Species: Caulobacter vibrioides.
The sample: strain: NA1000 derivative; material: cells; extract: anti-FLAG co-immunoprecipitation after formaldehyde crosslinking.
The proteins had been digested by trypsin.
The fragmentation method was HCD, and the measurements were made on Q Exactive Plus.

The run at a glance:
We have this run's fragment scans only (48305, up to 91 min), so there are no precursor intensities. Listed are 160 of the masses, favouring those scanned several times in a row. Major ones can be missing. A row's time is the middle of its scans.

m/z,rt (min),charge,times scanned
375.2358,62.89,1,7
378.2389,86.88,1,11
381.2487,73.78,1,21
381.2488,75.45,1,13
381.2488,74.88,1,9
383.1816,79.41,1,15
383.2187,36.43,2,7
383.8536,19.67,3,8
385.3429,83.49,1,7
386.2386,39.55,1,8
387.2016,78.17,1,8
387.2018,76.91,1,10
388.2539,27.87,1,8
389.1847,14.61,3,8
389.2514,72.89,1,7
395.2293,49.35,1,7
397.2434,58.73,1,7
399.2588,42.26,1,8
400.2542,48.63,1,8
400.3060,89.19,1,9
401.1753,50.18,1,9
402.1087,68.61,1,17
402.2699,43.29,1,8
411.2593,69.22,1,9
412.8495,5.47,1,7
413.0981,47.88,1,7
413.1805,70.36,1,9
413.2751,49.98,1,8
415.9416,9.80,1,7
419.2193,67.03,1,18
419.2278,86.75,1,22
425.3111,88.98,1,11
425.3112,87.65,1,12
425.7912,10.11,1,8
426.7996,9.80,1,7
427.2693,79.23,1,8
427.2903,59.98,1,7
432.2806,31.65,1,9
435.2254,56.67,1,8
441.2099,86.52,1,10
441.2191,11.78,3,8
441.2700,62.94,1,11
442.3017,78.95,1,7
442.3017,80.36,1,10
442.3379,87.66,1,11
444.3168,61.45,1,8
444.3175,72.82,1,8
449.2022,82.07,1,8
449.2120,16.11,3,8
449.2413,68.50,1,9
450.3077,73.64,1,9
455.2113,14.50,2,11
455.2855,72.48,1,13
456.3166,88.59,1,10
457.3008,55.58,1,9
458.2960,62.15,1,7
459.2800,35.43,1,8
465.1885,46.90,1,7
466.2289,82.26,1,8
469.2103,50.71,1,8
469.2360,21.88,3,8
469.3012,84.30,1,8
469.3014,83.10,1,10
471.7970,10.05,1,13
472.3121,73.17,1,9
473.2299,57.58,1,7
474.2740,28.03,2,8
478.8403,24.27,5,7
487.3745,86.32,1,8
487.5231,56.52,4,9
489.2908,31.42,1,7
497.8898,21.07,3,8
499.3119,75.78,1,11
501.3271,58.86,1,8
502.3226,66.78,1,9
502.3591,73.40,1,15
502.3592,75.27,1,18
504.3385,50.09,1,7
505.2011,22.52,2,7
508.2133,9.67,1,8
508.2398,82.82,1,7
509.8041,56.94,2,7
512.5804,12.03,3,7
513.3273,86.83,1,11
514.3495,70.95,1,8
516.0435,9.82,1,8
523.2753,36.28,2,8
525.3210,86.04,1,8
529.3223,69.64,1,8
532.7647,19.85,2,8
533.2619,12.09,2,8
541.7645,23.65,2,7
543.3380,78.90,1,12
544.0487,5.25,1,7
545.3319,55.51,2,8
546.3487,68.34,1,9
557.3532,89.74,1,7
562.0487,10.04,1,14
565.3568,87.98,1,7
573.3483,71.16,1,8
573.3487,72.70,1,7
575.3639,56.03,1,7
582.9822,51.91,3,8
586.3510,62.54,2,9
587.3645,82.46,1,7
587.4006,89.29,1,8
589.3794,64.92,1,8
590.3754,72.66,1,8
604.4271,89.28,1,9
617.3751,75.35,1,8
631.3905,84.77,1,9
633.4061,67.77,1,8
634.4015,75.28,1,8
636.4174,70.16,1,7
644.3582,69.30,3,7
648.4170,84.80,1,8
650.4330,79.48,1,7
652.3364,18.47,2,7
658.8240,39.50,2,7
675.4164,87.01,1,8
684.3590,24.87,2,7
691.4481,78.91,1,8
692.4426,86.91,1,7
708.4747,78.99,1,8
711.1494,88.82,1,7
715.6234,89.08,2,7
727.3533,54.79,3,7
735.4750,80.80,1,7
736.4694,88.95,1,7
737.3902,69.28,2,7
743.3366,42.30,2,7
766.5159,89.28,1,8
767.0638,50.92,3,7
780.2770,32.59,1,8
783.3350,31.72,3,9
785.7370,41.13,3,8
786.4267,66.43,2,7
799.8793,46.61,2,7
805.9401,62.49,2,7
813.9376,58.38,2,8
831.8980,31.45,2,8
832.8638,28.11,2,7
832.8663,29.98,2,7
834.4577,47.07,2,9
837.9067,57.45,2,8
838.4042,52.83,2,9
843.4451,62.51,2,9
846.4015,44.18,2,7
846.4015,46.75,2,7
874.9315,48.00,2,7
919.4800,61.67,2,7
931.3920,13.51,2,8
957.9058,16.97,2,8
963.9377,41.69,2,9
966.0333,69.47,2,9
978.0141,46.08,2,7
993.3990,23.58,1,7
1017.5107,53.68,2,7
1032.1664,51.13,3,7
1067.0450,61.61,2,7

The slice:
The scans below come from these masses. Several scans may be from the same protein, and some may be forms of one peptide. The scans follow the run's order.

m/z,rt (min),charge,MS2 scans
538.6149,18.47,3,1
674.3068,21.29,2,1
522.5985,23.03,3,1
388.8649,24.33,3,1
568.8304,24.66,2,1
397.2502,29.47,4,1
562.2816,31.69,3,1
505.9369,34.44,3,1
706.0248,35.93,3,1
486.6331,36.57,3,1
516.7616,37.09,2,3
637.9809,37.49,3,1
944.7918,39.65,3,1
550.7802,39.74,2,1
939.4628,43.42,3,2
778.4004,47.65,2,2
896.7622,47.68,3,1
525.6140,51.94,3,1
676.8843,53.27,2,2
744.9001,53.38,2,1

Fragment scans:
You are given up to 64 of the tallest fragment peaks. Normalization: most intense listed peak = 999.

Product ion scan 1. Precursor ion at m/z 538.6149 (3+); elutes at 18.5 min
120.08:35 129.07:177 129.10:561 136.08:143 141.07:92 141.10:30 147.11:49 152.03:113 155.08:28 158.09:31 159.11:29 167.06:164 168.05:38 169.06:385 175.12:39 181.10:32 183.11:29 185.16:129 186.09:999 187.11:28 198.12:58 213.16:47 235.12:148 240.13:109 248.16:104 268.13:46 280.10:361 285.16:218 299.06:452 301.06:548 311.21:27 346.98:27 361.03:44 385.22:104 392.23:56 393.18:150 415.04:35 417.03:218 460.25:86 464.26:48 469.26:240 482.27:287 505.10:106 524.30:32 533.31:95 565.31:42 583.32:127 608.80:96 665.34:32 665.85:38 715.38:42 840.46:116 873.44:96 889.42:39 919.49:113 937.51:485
Proposed peptides: not identified

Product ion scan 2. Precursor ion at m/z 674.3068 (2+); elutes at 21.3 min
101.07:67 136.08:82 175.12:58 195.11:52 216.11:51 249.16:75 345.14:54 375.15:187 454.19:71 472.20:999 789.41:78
Proposed peptides:
- YLQESPSAPPSGD (60%)
- another sequence or form (40%)
Identified fragments: Imm-Q = 101.07; Imm-Y = 136.08; int PP = 195.11; a(2) = 249.16; int QES = 345.14; y(4) = 375.15; y(5)-H2O = 454.19; y(5) = 472.20

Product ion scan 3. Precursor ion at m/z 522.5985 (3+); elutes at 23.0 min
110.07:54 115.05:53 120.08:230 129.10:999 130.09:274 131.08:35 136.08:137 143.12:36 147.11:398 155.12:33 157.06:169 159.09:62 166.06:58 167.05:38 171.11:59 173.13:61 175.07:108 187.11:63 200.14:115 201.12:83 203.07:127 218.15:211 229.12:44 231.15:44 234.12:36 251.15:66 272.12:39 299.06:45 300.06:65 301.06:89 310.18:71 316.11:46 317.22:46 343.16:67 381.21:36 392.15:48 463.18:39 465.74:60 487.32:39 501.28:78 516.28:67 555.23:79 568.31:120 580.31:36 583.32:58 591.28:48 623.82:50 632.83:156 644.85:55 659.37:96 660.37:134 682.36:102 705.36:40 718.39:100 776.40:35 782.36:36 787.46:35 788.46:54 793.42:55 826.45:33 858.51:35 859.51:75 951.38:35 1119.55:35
Proposed peptides:
- SDVETTLRGPEAYK (90%)
Identified fragments: y(1)-H2O = 129.10; y(1)-NH3 = 130.09; Imm-Y = 136.08; y(1) = 147.11; a(2) = 175.07; b(2) = 203.07; y(2) = 310.18; y(3) = 381.21; y(10)++ = 568.31; y(11)-H2O++ = 623.82; y(11)++ = 632.83; y(12)++ = 682.36
Further peaks fit a co-eluting peptide: KFEDAIAKGDVAVAK [z=3] - y(2) = 218.15; y(3) = 317.22; y(5) = 487.32; b(5) = 591.28; y(7) = 659.37; y(8) = 787.46; y(9) = 858.51

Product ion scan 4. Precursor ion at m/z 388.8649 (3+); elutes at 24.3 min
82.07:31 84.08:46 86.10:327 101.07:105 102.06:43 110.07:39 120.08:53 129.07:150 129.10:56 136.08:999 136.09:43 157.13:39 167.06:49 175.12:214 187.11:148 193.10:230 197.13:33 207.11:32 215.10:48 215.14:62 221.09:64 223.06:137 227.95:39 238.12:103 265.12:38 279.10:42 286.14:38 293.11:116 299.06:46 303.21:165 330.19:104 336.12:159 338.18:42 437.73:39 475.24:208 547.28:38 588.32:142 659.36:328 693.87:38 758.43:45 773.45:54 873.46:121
Proposed peptides:
- AGYDVAIHYR (99%)
Identified fragments: Imm-L/I = 86.10; a(2) = 101.07; Imm-H = 110.07; b(2) = 129.07; Imm-Y = 136.08; y(1) = 175.12; int DV-CO = 187.11; int GY-CO = 193.10; int DV = 215.10; int GY = 221.09; y(3)++ = 238.12; int YD = 279.10; int DVA = 286.14; y(5)++ = 330.19; int GYD = 336.12; y(2) = 338.18; y(3) = 475.24; y(9)++ = 547.28; y(4) = 588.32; y(5) = 659.36; y(6) = 758.43; y(7) = 873.46

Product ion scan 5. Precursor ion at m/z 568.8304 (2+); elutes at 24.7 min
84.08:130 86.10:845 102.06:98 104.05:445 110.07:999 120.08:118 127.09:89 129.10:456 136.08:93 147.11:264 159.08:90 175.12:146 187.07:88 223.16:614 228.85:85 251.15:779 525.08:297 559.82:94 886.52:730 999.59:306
Proposed peptides:
- HLTNIQAALR (90%)
Identified fragments: Imm-L/I = 86.10; Imm-H = 110.07; y(1) = 175.12; a(2) = 223.16; b(2) = 251.15; precursor-H2O++ = 559.82; y(8) = 886.52; y(9) = 999.59

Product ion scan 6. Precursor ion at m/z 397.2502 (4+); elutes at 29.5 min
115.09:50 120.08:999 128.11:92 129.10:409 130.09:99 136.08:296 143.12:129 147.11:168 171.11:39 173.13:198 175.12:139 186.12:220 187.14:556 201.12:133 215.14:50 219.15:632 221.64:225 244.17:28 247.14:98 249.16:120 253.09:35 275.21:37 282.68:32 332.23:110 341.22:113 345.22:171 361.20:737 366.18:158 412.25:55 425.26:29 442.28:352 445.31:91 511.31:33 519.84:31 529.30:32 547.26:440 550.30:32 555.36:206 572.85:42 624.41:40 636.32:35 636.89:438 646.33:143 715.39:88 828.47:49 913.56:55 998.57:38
Proposed peptides:
- VTIYAARPGVIIGKK (99%)
Identified fragments: y(1)-H2O = 129.10; y(1)-NH3 = 130.09; Imm-Y = 136.08; y(1) = 147.11; a(2) = 173.13; b(2) = 201.12; y(2) = 275.21; y(3) = 332.23; y(4) = 445.31; y(10)++ = 519.84; y(11)++ = 555.36; y(12)++ = 636.89

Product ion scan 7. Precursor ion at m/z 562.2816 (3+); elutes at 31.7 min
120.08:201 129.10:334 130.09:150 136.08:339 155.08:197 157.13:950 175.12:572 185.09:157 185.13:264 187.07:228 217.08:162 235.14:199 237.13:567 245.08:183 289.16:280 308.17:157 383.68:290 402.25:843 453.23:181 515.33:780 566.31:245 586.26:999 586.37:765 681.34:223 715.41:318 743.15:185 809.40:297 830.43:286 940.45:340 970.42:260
Proposed peptides:
- VHAYDPTADEALLNR (99%)
Identified fragments: Imm-Y = 136.08; int AL-CO = 157.13; y(1) = 175.12; int AL = 185.13; int AD = 187.07; int DE-CO = 217.08; b(2) = 237.13; int DE = 245.08; y(2) = 289.16; b(3) = 308.17; b(7)-H2O++ = 383.68; y(3) = 402.25; b(4)-H2O = 453.23; y(4) = 515.33; b(5) = 586.26; y(5) = 586.37; y(6) = 715.41; y(7) = 830.43; b(9) = 970.42

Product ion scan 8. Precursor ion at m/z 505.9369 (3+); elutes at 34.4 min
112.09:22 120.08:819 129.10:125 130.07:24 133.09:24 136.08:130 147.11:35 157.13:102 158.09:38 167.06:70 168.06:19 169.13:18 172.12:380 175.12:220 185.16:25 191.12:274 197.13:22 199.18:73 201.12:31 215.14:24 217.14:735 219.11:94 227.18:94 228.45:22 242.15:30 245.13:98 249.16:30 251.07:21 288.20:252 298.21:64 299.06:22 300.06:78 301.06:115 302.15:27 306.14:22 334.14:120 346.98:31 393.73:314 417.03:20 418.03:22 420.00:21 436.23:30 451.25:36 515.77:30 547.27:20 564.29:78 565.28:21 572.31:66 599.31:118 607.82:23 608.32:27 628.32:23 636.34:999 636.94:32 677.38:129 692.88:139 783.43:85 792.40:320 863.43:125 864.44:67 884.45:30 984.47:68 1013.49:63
Proposed peptides:
- MIGALEDGGRVELR (99%)
Identified fragments: Imm-R-NH3 = 112.09; y(1)-NH3 = 158.09; y(1) = 175.12; a(2) = 217.14; int IGA = 242.15; b(2) = 245.13; y(2) = 288.20; b(3) = 302.15; y(7)++ = 393.73; y(8)++ = 451.25; y(9)++ = 515.77; y(10)++ = 572.31; y(11)-NH3++ = 599.31; y(11)++ = 607.82; y(11)++ M+1 = 608.32; y(12)++ = 636.34; y(13)++ = 692.88; y(8)-NH3 = 884.45; y(9)-NH3 = 1013.49

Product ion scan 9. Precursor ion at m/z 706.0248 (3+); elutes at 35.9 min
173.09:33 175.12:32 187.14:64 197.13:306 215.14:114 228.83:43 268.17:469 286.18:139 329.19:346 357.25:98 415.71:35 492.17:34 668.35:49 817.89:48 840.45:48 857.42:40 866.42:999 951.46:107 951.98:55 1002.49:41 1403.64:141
Proposed peptides:
- ITAVPGGEIYAVDTREDGPR (90%)
Identified fragments: int TA = 173.09; y(1) = 175.12; a(2) = 187.14; b(2)-H2O = 197.13; b(2) = 215.14; b(3)-H2O = 268.17; b(3) = 286.18; y(3) = 329.19; y(7)++ = 415.71; y(15)++ = 817.89; y(16)-H2O++ = 857.42; y(16)++ = 866.42; y(18)++ = 951.46

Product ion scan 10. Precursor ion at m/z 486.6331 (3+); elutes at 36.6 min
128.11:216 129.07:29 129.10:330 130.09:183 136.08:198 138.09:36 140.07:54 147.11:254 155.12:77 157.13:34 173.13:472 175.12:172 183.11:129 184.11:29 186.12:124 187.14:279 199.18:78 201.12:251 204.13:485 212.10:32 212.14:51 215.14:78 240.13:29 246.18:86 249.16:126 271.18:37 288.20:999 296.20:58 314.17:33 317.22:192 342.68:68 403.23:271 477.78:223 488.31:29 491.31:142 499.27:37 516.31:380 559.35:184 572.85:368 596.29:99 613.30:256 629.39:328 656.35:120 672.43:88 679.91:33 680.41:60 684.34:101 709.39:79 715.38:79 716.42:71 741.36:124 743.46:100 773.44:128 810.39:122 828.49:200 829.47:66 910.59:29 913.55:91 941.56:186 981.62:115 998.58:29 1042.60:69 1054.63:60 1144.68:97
Against scan 6, this peptide measures about 128.09 Da lighter. The peaks in common include scan 6's b(2) and y(1). Shifted by that mass, divided by the ion's charge: that scan's y(3) to 204.13 (y(2) here), y(4) to 317.22 (y(3) here), y(11)++ to 491.31 (y(10)++ here), y(12)++ to 572.85 (y(11)++ here).
Proposed peptides:
- VTIYAARPGVIIGK (99%)
Identified fragments: y(1)-H2O = 129.10; y(1)-NH3 = 130.09; Imm-Y = 136.08; y(1) = 147.11; a(2) = 173.13; b(2)-H2O = 183.11; y(2)-H2O = 186.12; b(2) = 201.12; y(2) = 204.13; b(3)-H2O = 296.20; y(3) = 317.22; y(10)++ = 491.31; y(11)++ = 572.85; y(12)++ = 629.39; y(13)++ = 679.91; y(10) = 981.62; y(11) = 1144.68

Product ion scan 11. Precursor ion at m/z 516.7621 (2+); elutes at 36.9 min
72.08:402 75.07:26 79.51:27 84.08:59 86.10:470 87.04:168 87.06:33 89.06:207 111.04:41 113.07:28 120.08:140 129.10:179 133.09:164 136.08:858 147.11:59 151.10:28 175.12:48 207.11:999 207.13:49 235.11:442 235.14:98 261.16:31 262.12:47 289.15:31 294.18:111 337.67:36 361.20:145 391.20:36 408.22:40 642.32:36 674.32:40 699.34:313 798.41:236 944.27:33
Proposed peptides:
- AYVGSFNFK (99%)
Identified fragments: Imm-V = 72.08; Imm-K-NH3 = 84.08; Imm-N = 87.06; Imm-F = 120.08; y(1)-H2O = 129.10; Imm-Y = 136.08; y(1) = 147.11; a(2) = 207.11; b(2) = 235.11; int FN = 262.12; y(2) = 294.18; b(4) = 391.20; y(3) = 408.22; y(5) = 642.32; y(6) = 699.34; y(7) = 798.41

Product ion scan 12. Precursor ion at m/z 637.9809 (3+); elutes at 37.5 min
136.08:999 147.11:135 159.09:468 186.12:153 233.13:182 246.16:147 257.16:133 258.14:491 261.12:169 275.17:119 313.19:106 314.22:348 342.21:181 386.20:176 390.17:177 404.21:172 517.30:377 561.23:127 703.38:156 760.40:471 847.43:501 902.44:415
Proposed peptides:
- GKGVPYEGNYSGWLEQK (99%)
Identified fragments: Imm-Y = 136.08; y(1) = 147.11; Imm-W = 159.09; b(2) = 186.12; int PY-CO = 233.13; y(2)-H2O = 257.16; y(2)-NH3 = 258.14; int PY = 261.12; y(2) = 275.17; a(4) = 314.22; b(4) = 342.21; y(3)-H2O = 386.20; int PYE = 390.17; y(3) = 404.21; y(4) = 517.30; int PYEGN = 561.23; y(5) = 703.38; y(6) = 760.40; y(7) = 847.43; b(9) = 902.44

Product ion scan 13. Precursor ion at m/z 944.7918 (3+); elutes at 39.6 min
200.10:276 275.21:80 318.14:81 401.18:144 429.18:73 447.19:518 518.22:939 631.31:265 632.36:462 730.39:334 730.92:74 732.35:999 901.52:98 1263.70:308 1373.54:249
Proposed peptides:
- AQFSM[Oxidation]VYDHYDPVPQHVADEVIKK (60%)
- another sequence or form (40%)
Identified fragments: b(2) = 200.10; y(2) = 275.21; y(11)++ = 632.36; y(11) = 1263.70; b(11) = 1373.54

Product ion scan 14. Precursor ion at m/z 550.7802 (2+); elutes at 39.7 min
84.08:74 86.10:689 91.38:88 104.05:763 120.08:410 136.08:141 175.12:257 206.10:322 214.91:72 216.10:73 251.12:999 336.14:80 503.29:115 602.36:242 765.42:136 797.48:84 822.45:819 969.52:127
Proposed peptides:
- MFGYVNTLR (99%)
Identified fragments: Imm-L/I = 86.10; Imm-M = 104.05; Imm-F = 120.08; Imm-Y = 136.08; y(1) = 175.12; int NT = 216.10; a(2) = 251.12; b(3) = 336.14; y(4) = 503.29; y(5) = 602.36; y(6) = 765.42; y(7) = 822.45; y(8) = 969.52

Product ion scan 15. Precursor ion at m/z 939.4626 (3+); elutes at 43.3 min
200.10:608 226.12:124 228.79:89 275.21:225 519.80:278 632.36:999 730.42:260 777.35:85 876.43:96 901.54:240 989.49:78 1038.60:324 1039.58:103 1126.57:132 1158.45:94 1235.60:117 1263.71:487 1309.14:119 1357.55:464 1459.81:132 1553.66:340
Proposed peptides:
- AQFSMVYDHYDPVPQHVADEVIKK (90%)
Identified fragments: b(2) = 200.10; int PQ = 226.12; y(2) = 275.21; y(9)++ = 519.80; y(11)++ = 632.36; y(13)++ = 730.42; b(13)++ = 777.35; y(8) = 901.54; y(9) = 1038.60; y(19)++ = 1126.57; y(21)++ = 1235.60; y(11) = 1263.71; y(22)++ = 1309.14; b(11) = 1357.55; y(13) = 1459.81; b(13) = 1553.66

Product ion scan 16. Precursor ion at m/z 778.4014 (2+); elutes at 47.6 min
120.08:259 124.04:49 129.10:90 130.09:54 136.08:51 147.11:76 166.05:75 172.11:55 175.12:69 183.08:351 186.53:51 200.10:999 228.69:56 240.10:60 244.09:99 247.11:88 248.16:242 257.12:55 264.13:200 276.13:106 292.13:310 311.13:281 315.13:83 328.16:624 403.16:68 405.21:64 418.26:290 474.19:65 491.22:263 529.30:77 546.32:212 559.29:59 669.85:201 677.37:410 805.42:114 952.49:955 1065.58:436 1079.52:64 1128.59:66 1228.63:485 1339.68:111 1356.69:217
Proposed peptides:
- AQQYIFQMQGLTK (99%)
Identified fragments: Imm-F = 120.08; y(1)-H2O = 129.10; y(1)-NH3 = 130.09; Imm-Y = 136.08; y(1) = 147.11; a(2) = 172.11; b(2)-NH3 = 183.08; b(2) = 200.10; y(2) = 248.16; int QQ = 257.12; int QY-CO = 264.13; int FQ = 276.13; int QY = 292.13; b(3)-NH3 = 311.13; b(3) = 328.16; int QYI = 405.21; y(4) = 418.26; b(4)-NH3 = 474.19; b(4) = 491.22; y(5)-NH3 = 529.30; y(5) = 546.32; y(11)-H2O++ = 669.85; y(6) = 677.37; y(7) = 805.42; y(8) = 952.49; y(9) = 1065.58; y(10) = 1228.63; y(11) = 1356.69

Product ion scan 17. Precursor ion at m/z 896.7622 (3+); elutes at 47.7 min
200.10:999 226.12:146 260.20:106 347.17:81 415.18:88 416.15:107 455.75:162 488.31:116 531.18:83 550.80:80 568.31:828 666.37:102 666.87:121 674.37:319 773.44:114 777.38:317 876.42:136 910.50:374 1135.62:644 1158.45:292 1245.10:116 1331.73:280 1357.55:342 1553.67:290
Relative to scan 15, this peptide measures about 128.10 Da lighter. Shared peaks include that scan's b(2), b(11) and b(13). Shifted by that mass, divided by the ion's charge: that scan's y(8) to 773.44 (y(7) here), y(9) to 910.50 (y(8) here), y(9)++ to 455.75 (y(8)++ here), y(11) to 1135.62 (y(10) here), y(11)++ to 568.31 (y(10)++ here).
Proposed peptides:
- AQFSMVYDHYDPVPQHVADEVIK (90%)
Identified fragments: b(2) = 200.10; int PQ = 226.12; y(2) = 260.20; b(3) = 347.17; int VADE = 415.18; int YDH = 416.15; y(8)++ = 455.75; y(4) = 488.31; int DHYD = 531.18; y(10)++ = 568.31; y(12)++ = 666.37; y(12)++ M+1 = 666.87; y(6) = 674.37; y(7) = 773.44; y(8) = 910.50; y(10) = 1135.62; y(21)++ = 1245.10; y(12) = 1331.73; b(11) = 1357.55; b(13) = 1553.67

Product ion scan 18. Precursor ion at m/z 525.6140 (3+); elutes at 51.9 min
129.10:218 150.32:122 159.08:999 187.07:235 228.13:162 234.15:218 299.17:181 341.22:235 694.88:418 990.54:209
Proposed peptides:
- DAGDILSKELEAVSK (60%)
- another sequence or form (40%)
Identified fragments: y(1)-H2O = 129.10; a(2) = 159.08; b(2) = 187.07; y(2) = 234.15; y(13)++ = 694.88; y(9) = 990.54

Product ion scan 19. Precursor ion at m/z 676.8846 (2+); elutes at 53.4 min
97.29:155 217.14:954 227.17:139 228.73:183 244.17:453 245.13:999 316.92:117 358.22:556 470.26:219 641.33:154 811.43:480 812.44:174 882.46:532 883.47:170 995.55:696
Proposed peptides:
- MLILAGLGNPEPK (99%)
Identified fragments: a(2) = 217.14; int LI = 227.17; y(2) = 244.17; b(2) = 245.13; b(3) = 358.22; y(4) = 470.26; y(6) = 641.33; y(8) = 811.43; y(10) = 995.55

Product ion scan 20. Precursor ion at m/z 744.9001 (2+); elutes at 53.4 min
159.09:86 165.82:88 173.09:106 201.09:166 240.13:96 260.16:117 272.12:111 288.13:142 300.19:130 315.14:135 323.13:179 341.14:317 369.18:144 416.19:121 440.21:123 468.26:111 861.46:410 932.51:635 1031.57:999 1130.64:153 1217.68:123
Proposed peptides:
- EAASVVATTLEEIR (90%)
Identified fragments: a(2) = 173.09; b(2) = 201.09; b(3) = 272.12; b(4)-H2O = 341.14; b(5)-H2O = 440.21; y(7) = 861.46; y(8) = 932.51; y(9) = 1031.57; y(10) = 1130.64; y(11) = 1217.68

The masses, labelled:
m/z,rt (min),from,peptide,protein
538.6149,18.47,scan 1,no label,-
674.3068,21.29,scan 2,YLQESPSAPPSGD (uncertain),"Uncharacterized protein (A0A0H3CAU9), if the peptide is right"
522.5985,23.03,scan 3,SDVETTLRGPEAYK,dgcB
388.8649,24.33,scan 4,AGYDVAIHYR,SDR pteridine reductase (A0A0H3C5D6)
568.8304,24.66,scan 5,HLTNIQAALR,spoT
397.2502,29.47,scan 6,VTIYAARPGVIIGKK,rpsC
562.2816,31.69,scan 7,VHAYDPTADEALLNR,spoT
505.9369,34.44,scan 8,MIGALEDGGRVELR,ihfB
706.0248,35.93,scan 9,ITAVPGGEIYAVDTREDGPR,Myo-inositol-hexaphosphate 3-phosphohydrolase (A0A0H3C7P7)
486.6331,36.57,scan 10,VTIYAARPGVIIGK,rpsC
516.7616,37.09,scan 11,AYVGSFNFK,ettA
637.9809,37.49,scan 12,GKGVPYEGNYSGWLEQK,ettA
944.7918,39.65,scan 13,AQFSM[Oxidation]VYDHYDPVPQHVADEVIKK (uncertain),"fusA, if the peptide is right"
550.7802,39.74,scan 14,MFGYVNTLR,fusA
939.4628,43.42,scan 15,AQFSMVYDHYDPVPQHVADEVIKK,fusA
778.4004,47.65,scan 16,AQQYIFQMQGLTK,ettA
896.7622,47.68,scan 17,AQFSMVYDHYDPVPQHVADEVIK,fusA
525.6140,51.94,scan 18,DAGDILSKELEAVSK (uncertain),"dgcB, if the peptide is right"
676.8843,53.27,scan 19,MLILAGLGNPEPK,pth
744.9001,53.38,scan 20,EAASVVATTLEEIR,dgcB

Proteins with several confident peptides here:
- Scans 3 and 20: 2 peptides of diguanylate cyclase (dgcB, A0A0H3CAN8). These scans cover residues 2-15 and 270-283 of its 353 residues. Scan 18 may belong here too.
- Scans 5 and 7: 2 peptides of GTP pyrophosphokinase rsh (spoT, A0A0H3C9W6). These scans cover residues 30-44 and 720-729 of its 742 residues.
- Scans 6 and 10: 2 peptides of Small ribosomal subunit protein uS3 (rpsC, B8H4E0). These scans cover residues 66-80 of its 250 residues.
- Scans 11, 12 and 16: 3 peptides of Energy-dependent translational throttle protein EttA (ettA, A0A0H3CA59). These scans cover residues 2-14, 233-249 and 426-434 of its 555 residues.
- Scans 14, 15 and 17: 3 peptides of Elongation factor G (fusA, B8H414). These scans cover residues 652-660 and 667-690 of its 692 residues. Scan 13 may belong here too.